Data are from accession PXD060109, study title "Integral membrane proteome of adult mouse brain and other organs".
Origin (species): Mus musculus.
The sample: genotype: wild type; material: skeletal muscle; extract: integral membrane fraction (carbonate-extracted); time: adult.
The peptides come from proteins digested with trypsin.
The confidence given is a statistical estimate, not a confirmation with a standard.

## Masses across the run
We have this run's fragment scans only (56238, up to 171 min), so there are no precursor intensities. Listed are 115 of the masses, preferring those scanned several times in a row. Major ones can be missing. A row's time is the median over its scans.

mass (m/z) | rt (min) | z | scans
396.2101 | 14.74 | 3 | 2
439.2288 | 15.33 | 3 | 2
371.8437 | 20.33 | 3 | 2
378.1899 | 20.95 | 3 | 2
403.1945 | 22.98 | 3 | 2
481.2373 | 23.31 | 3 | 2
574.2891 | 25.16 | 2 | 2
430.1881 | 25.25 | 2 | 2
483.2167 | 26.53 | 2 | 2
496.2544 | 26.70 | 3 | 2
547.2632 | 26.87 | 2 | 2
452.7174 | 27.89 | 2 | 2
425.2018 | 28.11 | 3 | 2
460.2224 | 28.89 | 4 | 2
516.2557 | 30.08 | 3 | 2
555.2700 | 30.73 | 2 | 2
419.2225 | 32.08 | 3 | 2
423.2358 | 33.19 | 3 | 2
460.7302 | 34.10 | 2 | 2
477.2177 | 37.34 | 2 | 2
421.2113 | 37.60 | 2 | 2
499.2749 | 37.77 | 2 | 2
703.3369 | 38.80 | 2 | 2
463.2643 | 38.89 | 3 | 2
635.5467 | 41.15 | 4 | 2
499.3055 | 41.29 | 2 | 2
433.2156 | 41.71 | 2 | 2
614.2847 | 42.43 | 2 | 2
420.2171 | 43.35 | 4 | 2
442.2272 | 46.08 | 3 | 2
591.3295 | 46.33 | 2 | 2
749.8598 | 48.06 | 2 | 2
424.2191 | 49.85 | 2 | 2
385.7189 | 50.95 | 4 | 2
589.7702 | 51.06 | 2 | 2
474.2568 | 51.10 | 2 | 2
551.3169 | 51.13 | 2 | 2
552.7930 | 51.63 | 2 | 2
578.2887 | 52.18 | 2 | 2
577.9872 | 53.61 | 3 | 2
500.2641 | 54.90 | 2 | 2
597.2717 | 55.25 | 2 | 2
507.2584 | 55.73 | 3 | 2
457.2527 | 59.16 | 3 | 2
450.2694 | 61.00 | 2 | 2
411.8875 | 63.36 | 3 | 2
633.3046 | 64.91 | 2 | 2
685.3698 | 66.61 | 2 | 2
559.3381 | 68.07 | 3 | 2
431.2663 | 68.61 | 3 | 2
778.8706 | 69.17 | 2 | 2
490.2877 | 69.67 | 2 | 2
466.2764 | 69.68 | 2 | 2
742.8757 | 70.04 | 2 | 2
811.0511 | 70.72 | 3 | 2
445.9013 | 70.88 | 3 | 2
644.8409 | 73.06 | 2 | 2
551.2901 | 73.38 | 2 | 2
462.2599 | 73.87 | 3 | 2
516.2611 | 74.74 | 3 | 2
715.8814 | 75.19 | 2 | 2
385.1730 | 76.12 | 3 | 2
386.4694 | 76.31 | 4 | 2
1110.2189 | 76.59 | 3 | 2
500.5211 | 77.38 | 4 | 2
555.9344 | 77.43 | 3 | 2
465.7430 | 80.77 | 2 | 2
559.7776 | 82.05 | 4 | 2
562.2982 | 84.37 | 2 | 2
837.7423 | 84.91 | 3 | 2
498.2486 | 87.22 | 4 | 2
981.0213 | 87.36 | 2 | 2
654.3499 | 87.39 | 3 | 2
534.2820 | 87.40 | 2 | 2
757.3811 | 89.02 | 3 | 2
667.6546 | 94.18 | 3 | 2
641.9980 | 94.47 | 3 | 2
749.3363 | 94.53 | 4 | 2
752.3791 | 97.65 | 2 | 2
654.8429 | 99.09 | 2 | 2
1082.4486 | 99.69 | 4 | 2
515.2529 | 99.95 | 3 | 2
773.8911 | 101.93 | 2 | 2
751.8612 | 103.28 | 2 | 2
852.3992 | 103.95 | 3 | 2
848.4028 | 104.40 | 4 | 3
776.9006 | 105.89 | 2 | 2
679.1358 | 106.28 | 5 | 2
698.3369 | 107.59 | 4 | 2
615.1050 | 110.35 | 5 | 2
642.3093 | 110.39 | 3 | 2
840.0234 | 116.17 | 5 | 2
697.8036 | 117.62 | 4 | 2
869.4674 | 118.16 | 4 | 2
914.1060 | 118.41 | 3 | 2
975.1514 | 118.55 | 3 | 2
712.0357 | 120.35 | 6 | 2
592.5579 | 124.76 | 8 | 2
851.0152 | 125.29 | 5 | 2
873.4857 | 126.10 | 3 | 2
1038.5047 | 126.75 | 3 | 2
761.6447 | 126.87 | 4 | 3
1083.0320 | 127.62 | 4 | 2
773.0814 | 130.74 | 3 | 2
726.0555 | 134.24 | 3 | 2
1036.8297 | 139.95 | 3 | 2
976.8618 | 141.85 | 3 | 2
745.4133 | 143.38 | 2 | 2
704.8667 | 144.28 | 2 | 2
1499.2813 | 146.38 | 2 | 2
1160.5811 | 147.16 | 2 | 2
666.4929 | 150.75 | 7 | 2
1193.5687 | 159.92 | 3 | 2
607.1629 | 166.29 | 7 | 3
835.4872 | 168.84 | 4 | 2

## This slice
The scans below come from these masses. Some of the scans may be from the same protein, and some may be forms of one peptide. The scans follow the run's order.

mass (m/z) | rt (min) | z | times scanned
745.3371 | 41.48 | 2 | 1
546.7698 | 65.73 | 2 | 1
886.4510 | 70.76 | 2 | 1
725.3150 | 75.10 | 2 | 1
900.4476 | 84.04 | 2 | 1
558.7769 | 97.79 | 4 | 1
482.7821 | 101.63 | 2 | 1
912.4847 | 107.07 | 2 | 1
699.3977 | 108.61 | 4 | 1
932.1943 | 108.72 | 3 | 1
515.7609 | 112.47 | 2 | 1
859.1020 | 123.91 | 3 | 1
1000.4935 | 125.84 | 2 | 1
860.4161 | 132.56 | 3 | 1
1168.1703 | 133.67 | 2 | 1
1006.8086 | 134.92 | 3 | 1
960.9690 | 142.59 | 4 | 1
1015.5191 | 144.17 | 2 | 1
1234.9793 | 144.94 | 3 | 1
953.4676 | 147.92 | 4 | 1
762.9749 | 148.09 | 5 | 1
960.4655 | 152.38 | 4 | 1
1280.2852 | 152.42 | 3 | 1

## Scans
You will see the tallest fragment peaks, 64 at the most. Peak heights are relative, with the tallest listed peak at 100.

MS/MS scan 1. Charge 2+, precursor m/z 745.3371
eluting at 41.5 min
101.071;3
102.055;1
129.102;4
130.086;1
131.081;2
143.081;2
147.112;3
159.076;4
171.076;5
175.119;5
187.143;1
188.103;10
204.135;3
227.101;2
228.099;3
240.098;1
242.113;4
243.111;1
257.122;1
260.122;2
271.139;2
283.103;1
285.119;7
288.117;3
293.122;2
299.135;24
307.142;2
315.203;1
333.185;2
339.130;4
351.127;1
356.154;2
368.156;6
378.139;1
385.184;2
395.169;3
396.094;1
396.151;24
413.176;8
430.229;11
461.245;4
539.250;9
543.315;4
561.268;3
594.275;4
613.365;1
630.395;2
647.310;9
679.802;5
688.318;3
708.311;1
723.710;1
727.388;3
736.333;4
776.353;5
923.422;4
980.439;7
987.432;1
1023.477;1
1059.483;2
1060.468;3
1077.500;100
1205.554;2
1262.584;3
Peptide candidates:
1. GGP(+15.99)GQPGFEGEQGTR [strong]
Peak identities:
101.071 Q immonium
102.055 E immonium
131.081 int GT-CO
143.081 int GP(+15.99)-CO
159.076 int GT
171.076 int GP(+15.99)
175.119 y(1)
228.099 b(3)
285.119 b(4)
299.135 int P(+15.99)GQ
333.185 y(3)
356.154 int GP(+15.99)GQ
385.184 a(5)
395.169 b(5)-H2O
396.151 b(5)-NH3
413.176 b(5)
461.245 y(4)
539.250 y(10)^2
594.275 y(11)-H2O^2
647.310 y(6)
679.802 y(13)-NH3^2
688.318 y(13)^2
708.311 y(14)-NH3^2
736.333 parent-H2O^2
776.353 y(7)
923.422 y(8)
980.439 y(9)
1059.483 y(10)-H2O
1060.468 y(10)-NH3
1077.500 y(10)
1205.554 y(11)
1262.584 y(12)

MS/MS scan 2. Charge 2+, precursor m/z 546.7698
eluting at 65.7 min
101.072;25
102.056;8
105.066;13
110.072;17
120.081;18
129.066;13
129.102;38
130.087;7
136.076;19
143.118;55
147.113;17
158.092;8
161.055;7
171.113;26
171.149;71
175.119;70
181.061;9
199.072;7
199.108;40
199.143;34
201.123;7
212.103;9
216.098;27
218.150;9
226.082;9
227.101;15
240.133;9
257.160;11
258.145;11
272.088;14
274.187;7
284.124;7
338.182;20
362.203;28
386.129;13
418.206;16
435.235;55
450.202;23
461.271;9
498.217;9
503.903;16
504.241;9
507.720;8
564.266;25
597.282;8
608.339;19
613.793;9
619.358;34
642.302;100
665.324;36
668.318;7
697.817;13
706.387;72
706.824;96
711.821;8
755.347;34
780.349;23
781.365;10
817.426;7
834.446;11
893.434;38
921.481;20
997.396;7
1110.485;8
Peptide candidates:
1. (+27.99)-DQNVFVSQK [weak]
Peak identities:
101.072 Q immonium
120.081 F immonium
129.102 y(1)-H2O
130.087 y(1)-NH3
147.113 y(1)
257.160 y(2)-H2O
258.145 y(2)-NH3
272.088 b(2)
362.203 y(3)
386.129 b(3)
461.271 y(4)
608.339 y(5)

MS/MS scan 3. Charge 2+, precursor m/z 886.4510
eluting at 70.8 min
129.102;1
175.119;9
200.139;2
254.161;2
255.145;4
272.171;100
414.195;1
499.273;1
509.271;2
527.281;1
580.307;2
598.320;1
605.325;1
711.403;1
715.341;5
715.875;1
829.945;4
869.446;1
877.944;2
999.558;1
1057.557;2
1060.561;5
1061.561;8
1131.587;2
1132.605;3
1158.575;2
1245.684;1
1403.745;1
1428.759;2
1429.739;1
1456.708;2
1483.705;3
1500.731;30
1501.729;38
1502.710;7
Peptide candidates:
1. NIDRTDLQTITNDPR [strong]
Peak identities:
175.119 y(1)
200.139 a(2)
254.161 y(2)-H2O
255.145 y(2)-NH3
272.171 y(2)
715.341 b(6)
877.944 parent-NH3^2
1057.557 y(9)
1429.739 y(12)
1483.705 b(13)-NH3
1500.731 b(13)
1501.729 b(13) 13C

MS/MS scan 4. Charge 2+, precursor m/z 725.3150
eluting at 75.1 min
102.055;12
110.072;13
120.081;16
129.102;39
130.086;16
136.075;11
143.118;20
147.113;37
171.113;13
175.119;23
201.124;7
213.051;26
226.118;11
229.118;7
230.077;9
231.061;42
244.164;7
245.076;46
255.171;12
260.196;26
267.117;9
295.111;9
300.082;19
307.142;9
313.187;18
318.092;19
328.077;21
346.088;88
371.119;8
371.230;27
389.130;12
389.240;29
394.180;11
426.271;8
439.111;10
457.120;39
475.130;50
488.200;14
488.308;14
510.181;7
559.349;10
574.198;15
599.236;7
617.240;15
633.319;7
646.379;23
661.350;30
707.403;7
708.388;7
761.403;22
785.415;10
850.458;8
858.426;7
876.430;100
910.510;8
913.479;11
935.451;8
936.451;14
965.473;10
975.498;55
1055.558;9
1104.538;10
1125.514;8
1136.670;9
Peptide candidates:
1. (+27.99)-SDDEVDDSAVELK [moderate]
2. S(+27.99)DDEVDDSAVELK [very weak]
Positional isomers that this scan does not fully resolve.
Peak identities for the first candidate:
102.055 E immonium
129.102 y(1)-H2O
130.086 y(1)-NH3
143.118 int AV-CO
147.113 y(1)
171.113 int AV
201.124 int EV-CO
213.051 b(2)-H2O
229.118 int EV
231.061 b(2)
245.076 int DE
260.196 y(2)
318.092 a(3)
328.077 b(3)-H2O
346.088 b(3)
371.230 y(3)-H2O
389.130 int DDSA
389.240 y(3)
457.120 b(4)-H2O
475.130 b(4)
488.308 y(4)
559.349 y(5)
574.198 b(5)
646.379 y(6)
761.403 y(7)
858.426 y(8)-H2O
876.430 y(8)
975.498 y(9)
1104.538 y(10)

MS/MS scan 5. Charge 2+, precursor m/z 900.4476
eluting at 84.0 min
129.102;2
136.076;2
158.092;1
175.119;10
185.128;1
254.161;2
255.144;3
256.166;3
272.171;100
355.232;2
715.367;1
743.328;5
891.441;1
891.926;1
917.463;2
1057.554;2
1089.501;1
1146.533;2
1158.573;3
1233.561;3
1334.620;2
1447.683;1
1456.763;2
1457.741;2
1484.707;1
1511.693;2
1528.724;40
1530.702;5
Peptide candidates:
1. (+27.99)-NIDRTDLQTITNDPR [very weak]
2. NIDRT(+27.99)DLQTITNDPR [very weak]
Positional isomers that this scan does not fully resolve.
Peak identities for the first candidate:
158.092 y(1)-NH3
175.119 y(1)
254.161 y(2)-H2O
255.144 y(2)-NH3
272.171 y(2)
715.367 y(6)
743.328 b(6)
891.441 parent-H2O^2
891.926 parent-NH3^2
1057.554 y(9)
1511.693 b(13)-NH3
1528.724 b(13)

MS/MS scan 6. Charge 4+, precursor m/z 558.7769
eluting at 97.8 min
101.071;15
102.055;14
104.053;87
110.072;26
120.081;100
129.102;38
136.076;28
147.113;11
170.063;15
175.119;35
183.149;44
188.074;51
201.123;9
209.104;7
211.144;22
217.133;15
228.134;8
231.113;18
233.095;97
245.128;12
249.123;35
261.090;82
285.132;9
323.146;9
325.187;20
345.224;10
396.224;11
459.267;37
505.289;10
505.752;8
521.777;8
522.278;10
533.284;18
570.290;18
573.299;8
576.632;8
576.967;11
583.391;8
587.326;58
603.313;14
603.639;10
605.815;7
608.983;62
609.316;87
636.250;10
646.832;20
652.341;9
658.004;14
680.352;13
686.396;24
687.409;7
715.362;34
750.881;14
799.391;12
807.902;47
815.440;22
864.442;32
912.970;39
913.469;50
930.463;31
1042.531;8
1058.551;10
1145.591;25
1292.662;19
Peptide candidates:
1. MEFPLNAHFSKDEVQNAVR [very strong]
Peak identities:
101.071 Q immonium
102.055 E immonium
104.053 M immonium
110.072 H immonium
120.081 F immonium
175.119 y(1)
183.149 int PL-CO
209.104 int AH
211.144 int PL
217.133 int FP-CO
228.134 int LN
233.095 a(2)
245.128 int FP
261.090 b(2)
285.132 int HF
323.146 int NAH
325.187 int PLN
345.224 y(3)
396.224 int PLNA
459.267 y(4)
533.284 int PLNAH
573.299 y(10)^2
576.632 y(15)^3
576.967 y(15)^3 13C
587.326 y(5)
608.983 y(16)^3
609.316 y(16)^3 13C
646.832 y(11)^2
658.004 y(17)^3
680.352 int PLNAHF
686.396 y(6)
715.362 y(12)^2
750.881 y(13)^2
799.391 y(14)-NH3^2
807.902 y(14)^2
815.440 y(7)
864.442 y(15)^2
912.970 y(16)^2
913.469 y(16)^2 13C
930.463 y(8)
1058.551 y(9)
1145.591 y(10)
1292.662 y(11)

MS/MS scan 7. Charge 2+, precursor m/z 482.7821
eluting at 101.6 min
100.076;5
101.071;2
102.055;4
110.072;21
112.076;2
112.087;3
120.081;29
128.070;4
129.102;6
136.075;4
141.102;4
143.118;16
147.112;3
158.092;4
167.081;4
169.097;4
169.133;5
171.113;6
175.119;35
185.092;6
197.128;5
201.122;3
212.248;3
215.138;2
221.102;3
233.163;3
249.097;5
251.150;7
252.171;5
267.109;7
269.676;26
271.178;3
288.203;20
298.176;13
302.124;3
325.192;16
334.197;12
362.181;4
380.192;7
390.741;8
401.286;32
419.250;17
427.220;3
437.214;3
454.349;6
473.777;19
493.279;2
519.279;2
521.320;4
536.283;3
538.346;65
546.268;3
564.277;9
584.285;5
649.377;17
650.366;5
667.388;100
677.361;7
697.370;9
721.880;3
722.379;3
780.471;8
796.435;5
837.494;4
Peptide candidates:
1. (+27.99)-VGIEHLLR [strong]
Peak identities:
100.076 a(1)
102.055 E immonium
110.072 H immonium
112.087 R-NH3 immonium
128.070 b(1)
143.118 int GI-CO
158.092 y(1)-NH3
167.081 b(2)-H2O
171.113 int GI
175.119 y(1)
185.092 b(2)
249.097 int EH-H2O
251.150 int HL
267.109 int EH
269.676 y(4)^2
271.178 y(2)-NH3
288.203 y(2)
298.176 b(3)
325.192 y(5)-H2O^2
334.197 y(5)^2
362.181 int IEH-H2O
380.192 int IEH
390.741 y(6)^2
401.286 y(3)
419.250 y(7)^2
427.220 b(4)
437.214 int GIEH
473.777 parent-H2O^2
493.279 int IEHL
521.320 y(4)-NH3
536.283 a(5)
538.346 y(4)
546.268 b(5)-H2O
564.277 b(5)
649.377 y(5)-H2O
650.366 y(5)-NH3
667.388 y(5)
677.361 b(6)
780.471 y(6)
837.494 y(7)

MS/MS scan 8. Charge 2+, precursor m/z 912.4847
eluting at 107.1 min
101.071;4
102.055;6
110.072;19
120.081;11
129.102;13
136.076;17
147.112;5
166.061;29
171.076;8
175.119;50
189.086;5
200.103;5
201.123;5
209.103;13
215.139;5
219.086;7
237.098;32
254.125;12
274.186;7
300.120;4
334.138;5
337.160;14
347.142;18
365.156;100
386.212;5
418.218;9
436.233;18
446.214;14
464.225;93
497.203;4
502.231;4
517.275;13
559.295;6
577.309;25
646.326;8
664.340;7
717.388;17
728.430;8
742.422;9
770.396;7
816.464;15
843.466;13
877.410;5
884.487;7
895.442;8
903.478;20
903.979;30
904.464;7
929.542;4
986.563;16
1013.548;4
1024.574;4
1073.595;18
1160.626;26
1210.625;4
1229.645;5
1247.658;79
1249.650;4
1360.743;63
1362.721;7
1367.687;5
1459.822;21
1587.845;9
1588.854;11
Peptide candidates:
1. (+27.99)-HAQVISSSGIVSLGIGDR [strong]
Peak identities:
101.071 Q immonium
110.072 H immonium
166.061 b(1)
175.119 y(1)
200.103 int AQ
201.123 int IS
209.103 a(2)
219.086 b(2)-H2O
237.098 b(2)
337.160 a(3)
365.156 b(3)
436.233 a(4)
446.214 b(4)-H2O
464.225 b(4)
517.275 y(5)
559.295 b(5)-H2O
577.309 b(5)
646.326 b(6)-H2O
664.340 b(6)
717.388 y(7)
816.464 y(8)
877.410 b(9)-H2O
903.478 parent-H2O^2
903.979 parent-NH3^2
929.542 y(9)
986.563 y(10)
1073.595 y(11)
1160.626 y(12)
1229.645 y(13)-H2O
1247.658 y(13)
1360.743 y(14)
1459.822 y(15)

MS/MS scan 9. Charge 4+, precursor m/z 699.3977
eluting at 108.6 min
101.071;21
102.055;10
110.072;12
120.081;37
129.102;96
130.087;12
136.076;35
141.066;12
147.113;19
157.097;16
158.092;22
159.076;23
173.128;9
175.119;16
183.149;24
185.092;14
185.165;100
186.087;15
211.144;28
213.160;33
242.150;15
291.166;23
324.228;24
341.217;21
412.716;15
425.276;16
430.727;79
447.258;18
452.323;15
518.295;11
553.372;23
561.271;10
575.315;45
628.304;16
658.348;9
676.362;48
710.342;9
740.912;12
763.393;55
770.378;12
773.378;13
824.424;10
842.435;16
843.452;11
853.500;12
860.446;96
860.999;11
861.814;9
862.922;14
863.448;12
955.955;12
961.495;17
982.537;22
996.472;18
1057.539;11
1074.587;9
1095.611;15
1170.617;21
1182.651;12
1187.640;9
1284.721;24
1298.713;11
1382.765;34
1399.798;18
Peptide candidates:
1. VIQLNREELSSLKPILTPSTGAGVGSK [very strong]
Peak identities:
101.071 Q immonium
102.055 E immonium
129.102 y(1)-H2O
130.087 y(1)-NH3
141.066 int TG-H2O
147.113 y(1)
157.097 int GV
159.076 int TG
183.149 int PI-CO
185.092 int PS
185.165 a(2)
186.087 int GAG
211.144 int PI
213.160 b(2)
242.150 int IQ
291.166 y(3)
324.228 int PIL
341.217 b(3)
425.276 int PILT
430.727 y(10)^2
447.258 y(5)
452.323 int LKPI
518.295 y(6)
575.315 y(7)
658.348 y(8)-H2O
676.362 y(8)
763.393 y(9)
842.435 y(10)-H2O
853.500 b(7)
860.446 y(10)
860.999 b(15)^2
961.495 y(11)
982.537 b(8)
1057.539 y(12)-NH3
1074.587 y(12)
1095.611 b(9)
1170.617 y(13)-NH3
1182.651 b(10)
1284.721 y(14)
1382.765 b(12)

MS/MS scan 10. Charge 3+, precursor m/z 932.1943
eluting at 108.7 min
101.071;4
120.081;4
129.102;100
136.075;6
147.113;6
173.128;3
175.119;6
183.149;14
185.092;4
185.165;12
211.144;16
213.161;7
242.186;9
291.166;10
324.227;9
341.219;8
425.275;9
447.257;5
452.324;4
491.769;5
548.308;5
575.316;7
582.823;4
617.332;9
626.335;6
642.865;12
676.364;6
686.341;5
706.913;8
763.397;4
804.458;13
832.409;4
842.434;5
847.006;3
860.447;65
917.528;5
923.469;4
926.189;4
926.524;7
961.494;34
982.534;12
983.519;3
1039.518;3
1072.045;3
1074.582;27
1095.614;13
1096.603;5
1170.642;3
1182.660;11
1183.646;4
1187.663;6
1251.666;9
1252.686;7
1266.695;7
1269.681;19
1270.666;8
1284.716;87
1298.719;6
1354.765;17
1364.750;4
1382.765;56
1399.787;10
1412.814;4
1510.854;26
The same neutral mass as scan 9, at another charge and at about the same time. Shared peaks include scan 9's y(5), y(7), y(8), y(9), y(10), y(11), y(12) and y(14).
Peptide candidates:
1. VIQLNREELSSLKPILTPSTGAGVGSK [very strong]
Peak identities:
101.071 Q immonium
129.102 y(1)-H2O
147.113 y(1)
183.149 int PI-CO
185.092 int PS
185.165 a(2)
211.144 int PI
213.161 b(2)
242.186 int LK
291.166 y(3)
324.227 int PIL
341.219 b(3)
425.275 int PILT
447.257 y(5)
452.324 int LKPI
491.769 b(8)^2
548.308 b(9)^2
575.316 y(7)
582.823 b(10)-H2O^2
626.335 b(11)-H2O^2
642.865 y(14)^2
676.364 y(8)
706.913 y(15)^2
763.397 y(9)
804.458 b(14)^2
842.434 y(10)-H2O
860.447 y(10)
926.189 parent-H2O^3
926.524 parent-NH3^3
961.494 y(11)
982.534 b(8)
1074.582 y(12)
1095.614 b(9)
1170.642 y(13)-NH3
1182.660 b(10)
1187.663 y(13)
1251.666 b(11)-H2O
1266.695 y(14)-H2O
1269.681 b(11)
1284.716 y(14)
1354.765 a(12)
1364.750 b(12)-H2O
1382.765 b(12)
1412.814 y(15)
1510.854 b(13)

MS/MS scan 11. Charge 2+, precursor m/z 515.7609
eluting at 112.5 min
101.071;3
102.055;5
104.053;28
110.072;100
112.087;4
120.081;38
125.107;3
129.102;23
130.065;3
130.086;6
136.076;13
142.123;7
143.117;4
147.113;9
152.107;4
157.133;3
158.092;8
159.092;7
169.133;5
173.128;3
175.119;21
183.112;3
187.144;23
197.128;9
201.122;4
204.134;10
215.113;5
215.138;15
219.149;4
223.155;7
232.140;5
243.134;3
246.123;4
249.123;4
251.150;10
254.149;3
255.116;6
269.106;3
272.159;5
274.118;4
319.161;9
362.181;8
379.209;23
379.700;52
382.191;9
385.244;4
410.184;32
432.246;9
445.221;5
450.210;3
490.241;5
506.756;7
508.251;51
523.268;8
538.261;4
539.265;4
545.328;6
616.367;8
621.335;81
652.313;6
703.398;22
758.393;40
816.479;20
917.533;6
Peptide candidates:
1. (+27.99)-LMHLEFGR [strong]
Peak identities:
102.055 E immonium
104.053 M immonium
110.072 H immonium
112.087 R-NH3 immonium
120.081 F immonium
158.092 y(1)-NH3
175.119 y(1)
215.113 y(2)-NH3
215.138 int LE-CO
223.155 int HL-CO
232.140 y(2)
243.134 int LE
251.150 int HL
255.116 b(2)-H2O
269.106 int MH
362.181 y(3)-NH3
379.209 y(3)
379.700 y(6)^2
382.191 a(3)
410.184 b(3)
445.221 y(7)^2
490.241 y(4)-H2O
506.756 parent-H2O^2
508.251 y(4)
523.268 b(4)
621.335 y(5)
652.313 b(5)
758.393 y(6)

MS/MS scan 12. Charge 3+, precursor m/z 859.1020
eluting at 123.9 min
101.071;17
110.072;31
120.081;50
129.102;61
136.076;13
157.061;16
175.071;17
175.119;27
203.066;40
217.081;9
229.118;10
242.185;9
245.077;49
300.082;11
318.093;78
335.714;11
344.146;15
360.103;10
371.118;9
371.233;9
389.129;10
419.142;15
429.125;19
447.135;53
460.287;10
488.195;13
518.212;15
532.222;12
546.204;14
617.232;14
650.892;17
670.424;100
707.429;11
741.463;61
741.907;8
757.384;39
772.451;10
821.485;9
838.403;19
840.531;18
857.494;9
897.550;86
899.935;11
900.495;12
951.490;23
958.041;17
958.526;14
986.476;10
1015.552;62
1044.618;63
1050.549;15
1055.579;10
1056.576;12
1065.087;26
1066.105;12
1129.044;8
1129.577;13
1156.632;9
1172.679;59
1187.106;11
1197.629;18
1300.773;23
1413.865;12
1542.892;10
Peptide candidates:
1. SDDEVDDSAVELKQFGVAPLTIAR [very strong]
Peak identities:
101.071 Q immonium
120.081 F immonium
175.071 a(2)
175.119 y(1)
203.066 b(2)
217.081 int DE-CO
229.118 int EV
242.185 int LK
245.077 int DE
300.082 b(3)-H2O
318.093 b(3)
335.714 y(6)^2
344.146 int DEV
360.103 int DDE
371.233 y(7)^2
389.129 int DDSA
419.142 a(4)
429.125 b(4)-H2O
447.135 b(4)
460.287 y(4)
518.212 a(5)
546.204 b(5)
650.892 y(12)^2
670.424 y(6)
707.429 y(13)^2
741.463 y(7)
821.485 y(15)^2
840.531 y(8)
897.550 y(9)
958.041 y(18)^2
1015.552 y(19)^2
1044.618 y(10)
1056.576 y(20)-NH3^2
1065.087 y(20)^2
1172.679 y(11)
1187.106 y(22)^2
1300.773 y(12)
1413.865 y(13)
1542.892 y(14)

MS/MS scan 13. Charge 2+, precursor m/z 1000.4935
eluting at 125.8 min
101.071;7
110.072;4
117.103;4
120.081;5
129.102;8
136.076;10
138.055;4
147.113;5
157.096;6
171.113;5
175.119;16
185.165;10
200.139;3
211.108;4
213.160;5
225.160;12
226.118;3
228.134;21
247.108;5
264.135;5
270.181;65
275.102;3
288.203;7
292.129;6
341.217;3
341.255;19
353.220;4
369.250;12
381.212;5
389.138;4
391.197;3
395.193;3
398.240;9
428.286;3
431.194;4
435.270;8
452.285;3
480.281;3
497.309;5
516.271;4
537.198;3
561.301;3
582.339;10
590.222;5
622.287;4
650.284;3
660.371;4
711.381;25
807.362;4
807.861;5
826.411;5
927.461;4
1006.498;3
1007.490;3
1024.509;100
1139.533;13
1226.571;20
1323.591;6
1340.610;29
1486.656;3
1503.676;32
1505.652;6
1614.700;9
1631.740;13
Peptide candidates:
1. VGLVQYNSDPTDEFFLR [very strong]
Peak identities:
101.071 Q immonium
120.081 F immonium
129.102 a(2)
136.076 Y immonium
157.096 b(2)
171.113 int GL
175.119 y(1)
185.165 int LV-CO
200.139 int VQ-CO
213.160 int LV
228.134 int VQ
264.135 int QY-CO
270.181 b(3)
288.203 y(2)
292.129 int QY
341.217 int LVQ
341.255 a(4)
369.250 b(4)
391.197 int VQY
398.240 int GLVQ
435.270 y(3)
480.281 b(5)-NH3
497.309 b(5)
582.339 y(4)
660.371 b(6)
711.381 y(5)
807.362 y(13)-H2O^2
807.861 y(13)-NH3^2
826.411 y(6)
927.461 y(7)
1006.498 y(8)-H2O
1007.490 y(8)-NH3
1024.509 y(8)
1139.533 y(9)
1226.571 y(10)
1323.591 y(11)-NH3
1340.610 y(11)
1486.656 y(12)-NH3
1503.676 y(12)
1614.700 y(13)-NH3
1631.740 y(13)

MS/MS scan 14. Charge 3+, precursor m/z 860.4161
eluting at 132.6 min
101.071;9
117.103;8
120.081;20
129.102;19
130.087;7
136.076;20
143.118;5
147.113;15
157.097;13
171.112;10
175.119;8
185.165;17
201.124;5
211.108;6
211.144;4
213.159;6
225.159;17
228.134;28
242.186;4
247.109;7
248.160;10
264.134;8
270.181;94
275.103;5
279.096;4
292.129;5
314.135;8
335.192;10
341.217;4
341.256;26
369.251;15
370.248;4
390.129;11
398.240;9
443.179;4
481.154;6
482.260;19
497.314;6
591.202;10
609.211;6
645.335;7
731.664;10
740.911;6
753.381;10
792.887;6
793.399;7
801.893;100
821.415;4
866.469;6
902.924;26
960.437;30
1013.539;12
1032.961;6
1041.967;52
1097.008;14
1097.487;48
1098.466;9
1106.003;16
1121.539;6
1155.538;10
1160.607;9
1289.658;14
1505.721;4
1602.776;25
Relative to scan 13, this peptide measures about 579.25 Da heavier. Recurring here: scan 13's b(2), b(3), b(4) and b(5).
Peptide candidates:
1. VGLVQYN(+0.98)SDPTDEFFLRDFSTK [very strong]
Peak identities:
101.071 Q immonium
120.081 F immonium
129.102 a(2)
130.087 y(1)-NH3
136.076 Y immonium
143.118 int GL-CO
147.113 y(1)
157.097 b(2)
171.112 int GL
185.165 int LV-CO
213.159 int LV
228.134 int VQ
242.186 a(3)
248.160 y(2)
264.134 int QY-CO
270.181 b(3)
279.096 int YN(+0.98)
292.129 int QY
314.135 int DPT
335.192 y(3)
341.217 int LVQ
341.256 a(4)
369.251 b(4)
398.240 int GLVQ
443.179 int PTDE
481.154 int YN(+0.98)SD
482.260 y(4)
497.314 b(5)
645.335 y(10)^2
753.381 y(6)
792.887 y(13)-H2O^2
801.893 y(13)^2
866.469 y(7)
902.924 y(15)^2
960.437 y(16)^2
1013.539 y(8)
1032.961 y(17)-H2O^2
1041.967 y(17)^2
1097.487 y(18)-NH3^2
1106.003 y(18)^2
1155.538 y(19)^2
1160.607 y(9)
1289.658 y(10)
1505.721 y(12)
1602.776 y(13)

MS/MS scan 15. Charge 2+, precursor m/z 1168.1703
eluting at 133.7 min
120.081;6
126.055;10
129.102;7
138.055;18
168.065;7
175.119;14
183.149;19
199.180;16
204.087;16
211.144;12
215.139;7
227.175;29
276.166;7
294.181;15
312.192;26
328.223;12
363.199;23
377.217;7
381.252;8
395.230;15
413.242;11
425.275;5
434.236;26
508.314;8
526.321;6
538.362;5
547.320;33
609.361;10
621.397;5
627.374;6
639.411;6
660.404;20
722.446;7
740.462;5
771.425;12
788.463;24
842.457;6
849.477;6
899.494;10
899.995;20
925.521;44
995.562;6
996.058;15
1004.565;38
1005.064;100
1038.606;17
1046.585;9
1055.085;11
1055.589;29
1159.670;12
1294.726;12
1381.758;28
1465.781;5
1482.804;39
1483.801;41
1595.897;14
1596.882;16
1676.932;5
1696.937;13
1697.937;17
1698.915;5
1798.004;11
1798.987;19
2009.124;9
Peptide candidates:
1. LLTPITTLTSQQIHQILASTR [very strong]
Peak identities:
175.119 y(1)
183.149 int PI-CO
199.180 a(2)
211.144 int PI
215.139 int LT
227.175 b(2)
276.166 y(2)
294.181 int LTP-H2O
312.192 int LTP
328.223 b(3)
363.199 y(3)
413.242 int TPIT
425.275 b(4)
434.236 y(4)
526.321 int PITTL
538.362 b(5)
547.320 y(5)
621.397 b(6)-H2O
627.374 int PITTLT
639.411 b(6)
660.404 y(6)
722.446 b(7)-H2O
740.462 b(7)
788.463 y(7)
899.494 y(16)^2
899.995 y(16)^2 13C
925.521 y(8)
995.562 y(18)-H2O^2
996.058 y(18)-NH3^2
1004.565 y(18)^2
1038.606 y(9)
1055.085 y(19)^2
1294.726 y(11)
1381.758 y(12)
1465.781 y(13)-NH3
1482.804 y(13)
1483.801 y(13) 13C
1595.897 y(14)
1696.937 y(15)
1697.937 y(15) 13C

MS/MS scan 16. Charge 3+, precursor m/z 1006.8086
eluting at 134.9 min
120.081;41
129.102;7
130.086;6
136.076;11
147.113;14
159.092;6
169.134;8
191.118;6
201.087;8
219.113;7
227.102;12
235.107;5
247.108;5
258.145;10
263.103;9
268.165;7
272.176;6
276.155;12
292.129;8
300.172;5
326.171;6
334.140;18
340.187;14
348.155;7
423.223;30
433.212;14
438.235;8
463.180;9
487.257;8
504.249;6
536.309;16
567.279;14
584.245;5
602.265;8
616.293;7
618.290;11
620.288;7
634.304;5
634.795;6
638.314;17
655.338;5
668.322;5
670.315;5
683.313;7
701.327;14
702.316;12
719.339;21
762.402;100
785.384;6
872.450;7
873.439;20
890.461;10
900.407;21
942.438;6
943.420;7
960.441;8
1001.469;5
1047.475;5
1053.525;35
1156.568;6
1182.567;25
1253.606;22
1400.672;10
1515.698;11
Peptide candidates:
1. VSVM(+15.99)ANTPSGPVEAFDFAEYQPELFEK [very strong]
Peak identities:
120.081 F immonium
129.102 y(1)-H2O
130.086 y(1)-NH3
136.076 Y immonium
147.113 y(1)
191.118 int AF-CO
201.087 int EA
219.113 int AF
227.102 int PE
235.107 int FD-CO
258.145 y(2)-H2O
263.103 int FD
268.165 b(3)-H2O
276.155 y(2)
292.129 int YQ
326.171 int PVE
334.140 int SVM(+15.99)
340.187 int PEL
348.155 int EAF
423.223 y(3)
433.212 b(4)
438.235 int PSGPV
463.180 int EAFD
487.257 int PELF
504.249 b(5)
536.309 y(4)
567.279 int PSGPVE
618.290 b(6)
655.338 b(7)-CH4SO
701.327 b(7)-H2O
702.316 b(7)-NH3
719.339 b(7)
762.402 y(6)
872.450 y(7)-H2O
873.439 y(7)-NH3
890.461 y(7)
942.438 b(10)-H2O
943.420 b(10)-NH3
960.441 b(10)
1053.525 y(8)
1156.568 b(12)
1182.567 y(9)
1253.606 y(10)
1400.672 y(11)
1515.698 y(12)

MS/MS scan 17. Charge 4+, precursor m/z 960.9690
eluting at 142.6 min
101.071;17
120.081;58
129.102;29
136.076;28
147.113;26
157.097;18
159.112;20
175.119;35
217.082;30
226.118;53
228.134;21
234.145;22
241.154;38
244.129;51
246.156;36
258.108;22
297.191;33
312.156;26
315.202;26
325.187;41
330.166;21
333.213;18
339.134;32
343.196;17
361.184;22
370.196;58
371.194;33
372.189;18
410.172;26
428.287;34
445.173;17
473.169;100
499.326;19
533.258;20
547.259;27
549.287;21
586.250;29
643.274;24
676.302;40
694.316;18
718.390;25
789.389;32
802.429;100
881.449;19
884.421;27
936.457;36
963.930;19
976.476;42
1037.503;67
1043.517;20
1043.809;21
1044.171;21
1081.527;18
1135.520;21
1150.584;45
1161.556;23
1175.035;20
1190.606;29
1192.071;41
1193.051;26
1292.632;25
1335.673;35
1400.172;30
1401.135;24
Peptide candidates:
1. VGSVQELSELSETVLETLHDAM(+15.99)HETLC(+71.04)PGVTDVSK [weak]
Peak identities:
101.071 Q immonium
129.102 a(2)
147.113 y(1)
157.097 b(2)
226.118 b(3)-H2O
234.145 y(2)
244.129 b(3)
312.156 int ELS-H2O
315.202 y(3)-H2O
325.187 b(4)-H2O
330.166 int ELS
333.213 y(3)
343.196 b(4)
371.194 int QEL
372.189 int GSVQ
549.287 y(5)
802.429 y(8)
884.421 b(24)^3
963.930 y(17)^2
976.476 y(9)
1135.520 y(20)^2
1190.606 y(11)
1192.071 y(21)^2
1400.172 y(25)^2

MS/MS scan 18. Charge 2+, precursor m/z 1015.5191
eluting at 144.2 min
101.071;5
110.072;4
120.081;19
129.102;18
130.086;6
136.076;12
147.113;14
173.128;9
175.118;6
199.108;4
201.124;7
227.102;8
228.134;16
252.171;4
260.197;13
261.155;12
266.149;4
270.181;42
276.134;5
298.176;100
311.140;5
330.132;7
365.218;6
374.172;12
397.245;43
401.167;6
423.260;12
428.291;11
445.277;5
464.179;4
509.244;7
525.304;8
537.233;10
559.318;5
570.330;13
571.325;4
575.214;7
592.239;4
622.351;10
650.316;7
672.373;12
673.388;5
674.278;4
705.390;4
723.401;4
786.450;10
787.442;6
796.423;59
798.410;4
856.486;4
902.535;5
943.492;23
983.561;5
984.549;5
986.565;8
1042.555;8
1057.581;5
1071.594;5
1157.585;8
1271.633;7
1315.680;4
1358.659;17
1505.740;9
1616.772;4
Peptide candidates:
1. (+27.99)-IGVVQFSNDVFPEFYLK [strong]
Peak identities:
101.071 Q immonium
120.081 F immonium
129.102 y(1)-H2O
130.086 y(1)-NH3
136.076 Y immonium
147.113 y(1)
199.108 b(2)
227.102 int PE
228.134 int VQ
260.197 y(2)
270.181 a(3)
276.134 int QF
298.176 b(3)
311.140 int FY
374.172 int FPE
397.245 b(4)
423.260 y(3)
464.179 int FSND
525.304 b(5)
537.233 int PEFY
570.330 y(4)
650.316 int PEFYL
672.373 b(6)
796.423 y(6)
943.492 y(7)
1042.555 y(8)
1157.585 y(9)
1271.633 y(10)
1358.659 y(11)
1505.740 y(12)
1616.772 y(13)-NH3

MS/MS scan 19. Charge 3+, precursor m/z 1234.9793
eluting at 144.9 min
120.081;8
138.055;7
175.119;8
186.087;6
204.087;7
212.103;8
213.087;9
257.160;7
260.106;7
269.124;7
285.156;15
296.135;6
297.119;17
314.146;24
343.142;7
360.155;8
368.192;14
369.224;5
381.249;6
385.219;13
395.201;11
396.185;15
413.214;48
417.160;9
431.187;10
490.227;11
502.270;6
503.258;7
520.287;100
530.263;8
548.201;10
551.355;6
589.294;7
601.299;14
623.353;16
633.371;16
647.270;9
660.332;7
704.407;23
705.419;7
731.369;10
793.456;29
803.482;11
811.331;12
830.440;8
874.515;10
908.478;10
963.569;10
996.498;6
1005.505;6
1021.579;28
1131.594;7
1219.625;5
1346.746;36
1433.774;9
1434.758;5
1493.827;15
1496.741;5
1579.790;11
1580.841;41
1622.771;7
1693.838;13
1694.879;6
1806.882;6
Peptide candidates:
1. QGGAVPIGIGIGNADISEMQTISFIPDFAVAIPTFR [strong]
Peak identities:
120.081 F immonium
175.119 y(1)
186.087 b(2)
213.087 int PD
260.106 int MQ
285.156 int IGN
296.135 b(4)-H2O
297.119 b(4)-NH3
314.146 b(4)
360.155 int PDF
381.249 int AVPI
385.219 a(5)
395.201 b(5)-H2O
396.185 b(5)-NH3
413.214 b(5)
503.258 y(4)-NH3
520.287 y(4)
530.263 int PDFAV
551.355 int PIGIGI
601.299 int PDFAVA
623.353 b(7)
633.371 y(5)
704.407 y(6)
793.456 b(9)
803.482 y(7)
874.515 y(8)
963.569 b(11)
1021.579 y(9)
1346.746 y(12)
1433.774 b(16)
1493.827 y(13)
1580.841 y(14)

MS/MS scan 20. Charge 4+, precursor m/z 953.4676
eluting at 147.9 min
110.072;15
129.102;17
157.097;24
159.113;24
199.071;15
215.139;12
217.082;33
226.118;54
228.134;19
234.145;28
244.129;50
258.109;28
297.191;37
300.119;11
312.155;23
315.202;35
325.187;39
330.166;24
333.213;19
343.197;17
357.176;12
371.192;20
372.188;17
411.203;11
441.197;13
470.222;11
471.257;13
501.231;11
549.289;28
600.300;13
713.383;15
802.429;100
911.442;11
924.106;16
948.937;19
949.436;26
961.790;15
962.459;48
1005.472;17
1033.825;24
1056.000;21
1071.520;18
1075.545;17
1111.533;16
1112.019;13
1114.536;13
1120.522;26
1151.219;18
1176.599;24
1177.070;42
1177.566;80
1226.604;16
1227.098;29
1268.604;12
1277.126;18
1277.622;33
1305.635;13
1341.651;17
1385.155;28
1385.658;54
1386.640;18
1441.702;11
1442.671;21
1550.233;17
Peptide candidates:
1. VGSVQELSELSETVLETLHDAMHETLC(+57.02)PGVTDVSK [very strong]
Peak identities:
110.072 H immonium
129.102 a(2)
157.097 b(2)
199.071 int SE-H2O
215.139 int TL
217.082 int SE
226.118 b(3)-H2O
228.134 int VQ
234.145 y(2)
244.129 b(3)
258.109 int QE
312.155 int ELS-H2O
315.202 y(3)-H2O
325.187 b(4)-H2O
330.166 int ELS
333.213 y(3)
343.197 b(4)
357.176 int VQE
371.192 int QEL
372.188 int GSVQ
470.222 int PGVTD
471.257 b(5)
549.289 y(5)
600.300 b(6)
713.383 b(7)
802.429 y(8)
911.442 b(9)-H2O
948.937 y(17)^2
949.436 y(17)^2 13C
962.459 y(9)
1005.472 y(18)^2
1056.000 y(19)^2
1075.545 y(10)
1120.522 y(20)^2
1176.599 y(11)
1177.070 y(21)^2
1177.566 y(21)^2 13C
1226.604 y(22)^2
1227.098 y(22)^2 13C
1268.604 y(23)-NH3^2
1277.126 y(23)^2
1277.622 y(23)^2 13C
1305.635 y(12)
1341.651 y(24)^2
1385.155 y(25)^2
1385.658 y(25)^2 13C
1441.702 y(26)^2

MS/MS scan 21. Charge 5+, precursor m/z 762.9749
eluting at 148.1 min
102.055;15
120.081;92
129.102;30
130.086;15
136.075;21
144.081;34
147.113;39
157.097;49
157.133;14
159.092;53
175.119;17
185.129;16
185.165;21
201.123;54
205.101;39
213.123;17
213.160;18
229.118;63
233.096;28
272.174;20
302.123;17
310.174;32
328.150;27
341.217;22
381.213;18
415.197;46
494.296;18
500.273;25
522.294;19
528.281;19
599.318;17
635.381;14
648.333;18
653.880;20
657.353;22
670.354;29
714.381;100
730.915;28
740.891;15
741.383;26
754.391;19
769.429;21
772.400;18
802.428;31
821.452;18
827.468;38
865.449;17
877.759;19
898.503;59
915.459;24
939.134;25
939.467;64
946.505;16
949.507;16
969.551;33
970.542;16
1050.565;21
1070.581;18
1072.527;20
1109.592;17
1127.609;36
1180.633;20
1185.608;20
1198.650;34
Peptide candidates:
1. VGSVQELSELSETVLETLHDAMHETLC(+57.02)PGVTDVSK [weak]
Peak identities:
102.055 E immonium
129.102 a(2)
130.086 y(1)-NH3
147.113 y(1)
157.097 b(2)
802.428 y(8)
Another precursor seems to contribute: VEWIAAVTFAAGTAALGYLAYK [z=3] - b(2) 229.118, y(2) 310.174, y(3) 381.213, b(3) 415.197, y(4) 494.296, b(4) 528.281, b(5) 599.318, b(6) 670.354, y(6) 714.381, b(7) 769.429, y(7) 827.468, y(8) 898.503, y(10) 1070.581, y(11) 1127.609, y(12) 1198.650

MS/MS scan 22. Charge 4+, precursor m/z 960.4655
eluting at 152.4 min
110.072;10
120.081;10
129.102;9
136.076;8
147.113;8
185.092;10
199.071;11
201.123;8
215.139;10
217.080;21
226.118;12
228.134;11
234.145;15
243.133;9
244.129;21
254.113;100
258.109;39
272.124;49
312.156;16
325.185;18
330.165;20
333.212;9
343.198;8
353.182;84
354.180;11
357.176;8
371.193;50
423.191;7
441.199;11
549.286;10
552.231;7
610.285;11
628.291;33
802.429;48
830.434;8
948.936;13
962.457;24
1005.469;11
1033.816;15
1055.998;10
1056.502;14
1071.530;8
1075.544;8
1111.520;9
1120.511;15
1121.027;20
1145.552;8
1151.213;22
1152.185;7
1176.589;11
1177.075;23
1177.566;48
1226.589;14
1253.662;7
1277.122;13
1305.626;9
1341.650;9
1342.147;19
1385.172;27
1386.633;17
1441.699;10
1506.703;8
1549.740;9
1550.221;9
Relative to scan 20, the neutral mass is about 27.99 Da heavier. Recurring here: scan 20's y(19)^2, y(20)^2, y(21)^2, y(22)^2, y(23)^2, y(24)^2, y(25)^2 and y(26)^2. Shifted by that mass: scan 20's b(2) to 185.092, b(3) to 272.124, b(4) to 371.193, b(6) to 628.291.
Peptide candidates:
1. (+27.99)-VGSVQELSELSETVLETLHDAMHETLC(+57.02)PGVTDVSK [strong]
Peak identities:
110.072 H immonium
129.102 y(1)-H2O
147.113 y(1)
185.092 b(2)
199.071 int SE-H2O
201.123 int LS
215.139 int TL
217.080 int SE
228.134 int VQ
234.145 y(2)
243.133 int EL
244.129 a(3)
254.113 b(3)-H2O
258.109 int QE
272.124 b(3)
312.156 int ELS-H2O
330.165 int ELS
333.212 y(3)
343.198 a(4)
353.182 b(4)-H2O
357.176 int VQE
371.193 b(4)
549.286 y(5)
610.285 b(6)-H2O
628.291 b(6)
802.429 y(8)
948.936 y(17)^2
962.457 y(9)
1005.469 y(18)^2
1055.998 y(19)^2
1056.502 y(19)^2 13C
1075.544 y(10)
1111.520 y(20)-H2O^2
1120.511 y(20)^2
1176.589 y(11)
1177.075 y(21)^2
1226.589 y(22)^2
1277.122 y(23)^2
1305.626 y(12)
1341.650 y(24)^2
1342.147 y(24)^2 13C
1385.172 y(25)^2
1441.699 y(26)^2
1549.740 y(28)^2

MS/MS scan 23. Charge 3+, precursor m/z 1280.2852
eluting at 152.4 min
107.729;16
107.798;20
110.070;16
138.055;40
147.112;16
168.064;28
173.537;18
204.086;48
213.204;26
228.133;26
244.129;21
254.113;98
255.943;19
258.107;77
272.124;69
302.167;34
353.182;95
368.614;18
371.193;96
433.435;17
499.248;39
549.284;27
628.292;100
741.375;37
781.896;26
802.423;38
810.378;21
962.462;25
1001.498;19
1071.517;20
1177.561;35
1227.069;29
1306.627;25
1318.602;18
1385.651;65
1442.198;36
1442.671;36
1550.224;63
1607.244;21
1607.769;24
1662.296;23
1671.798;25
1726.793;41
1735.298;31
Peptide candidates:
1. (+27.99)-VGSVQELSELSETVLETLHDAMHETLC(+57.02)PGVTDVSK [weak]
Peak identities:
110.070 H immonium
147.112 y(1)
228.133 int VQ
244.129 a(3)
254.113 b(3)-H2O
258.107 int QE
272.124 b(3)
353.182 b(4)-H2O
371.193 b(4)
499.248 b(5)
549.284 y(5)
628.292 b(6)
741.375 b(7)
802.423 y(8)
962.462 y(9)
1442.671 y(13)
1662.296 y(30)-NH3^2

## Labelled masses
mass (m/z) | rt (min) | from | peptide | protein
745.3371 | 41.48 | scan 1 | GGP(+15.99)GQPGFEGEQGTR | Col6a3
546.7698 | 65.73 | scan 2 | (+27.99)-DQNVFVSQK (only a guess) | Col6a3, if the peptide is right
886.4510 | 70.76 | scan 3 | NIDRTDLQTITNDPR | Col6a3
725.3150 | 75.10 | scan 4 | (+27.99)-SDDEVDDSAVELK (site uncertain) | Col6a3
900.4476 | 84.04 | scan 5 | (+27.99)-NIDRTDLQTITNDPR (only a guess) | Col6a3, if the peptide is right
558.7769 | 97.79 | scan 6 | MEFPLNAHFSKDEVQNAVR | Col6a3
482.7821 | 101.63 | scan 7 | (+27.99)-VGIEHLLR | Col6a3
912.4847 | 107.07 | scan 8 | (+27.99)-HAQVISSSGIVSLGIGDR | Col6a3
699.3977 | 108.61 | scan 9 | VIQLNREELSSLKPILTPSTGAGVGSK | Col6a3
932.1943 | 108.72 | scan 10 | VIQLNREELSSLKPILTPSTGAGVGSK | Col6a3
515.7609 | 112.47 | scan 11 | (+27.99)-LMHLEFGR | Col6a3
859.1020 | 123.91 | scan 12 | SDDEVDDSAVELKQFGVAPLTIAR | Col6a3
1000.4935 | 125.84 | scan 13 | VGLVQYNSDPTDEFFLR | Col6a3
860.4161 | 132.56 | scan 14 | VGLVQYN(+0.98)SDPTDEFFLRDFSTK | Col6a3
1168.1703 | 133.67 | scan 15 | LLTPITTLTSQQIHQILASTR | Col6a3
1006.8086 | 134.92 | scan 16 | VSVM(+15.99)ANTPSGPVEAFDFAEYQPELFEK | Col6a3
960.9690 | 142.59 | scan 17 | VGSVQELSELSETVLETLHDAM(+15.99)HETLC(+71.04)PGVTDVSK (only a guess) | Col6a3, if the peptide is right
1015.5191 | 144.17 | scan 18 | (+27.99)-IGVVQFSNDVFPEFYLK | Col6a3
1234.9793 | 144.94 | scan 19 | QGGAVPIGIGIGNADISEMQTISFIPDFAVAIPTFR | Col6a3
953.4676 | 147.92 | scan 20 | VGSVQELSELSETVLETLHDAMHETLC(+57.02)PGVTDVSK | Col6a3
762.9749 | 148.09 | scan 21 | VGSVQELSELSETVLETLHDAMHETLC(+57.02)PGVTDVSK (uncertain) | Col6a3, if the peptide is right
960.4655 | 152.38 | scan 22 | (+27.99)-VGSVQELSELSETVLETLHDAMHETLC(+57.02)PGVTDVSK | Col6a3
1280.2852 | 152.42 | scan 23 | (+27.99)-VGSVQELSELSETVLETLHDAMHETLC(+57.02)PGVTDVSK (only a guess) | Col6a3, if the peptide is right

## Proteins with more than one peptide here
- Scans 1, 3, 4, 6, 7, 8, 9, 10, 11, 12, 13, 14, 15, 16, 18, 19, 20 and 22: 16 peptides of Collagen alpha-3(VI) chain (Col6a3, E9PWQ3). These scans cover residues 1154-1189, 1202-1228, 1279-1297, 1345-1368, 1401-1421, 1472-1488, 1556-1588, 1675-1696, 1718-1725, 1796-1830, 1884-1910, 1988-1995 and 2210-2224 of its 3284 residues. Scans 2, 5, 17, 21 and 23 may belong here too.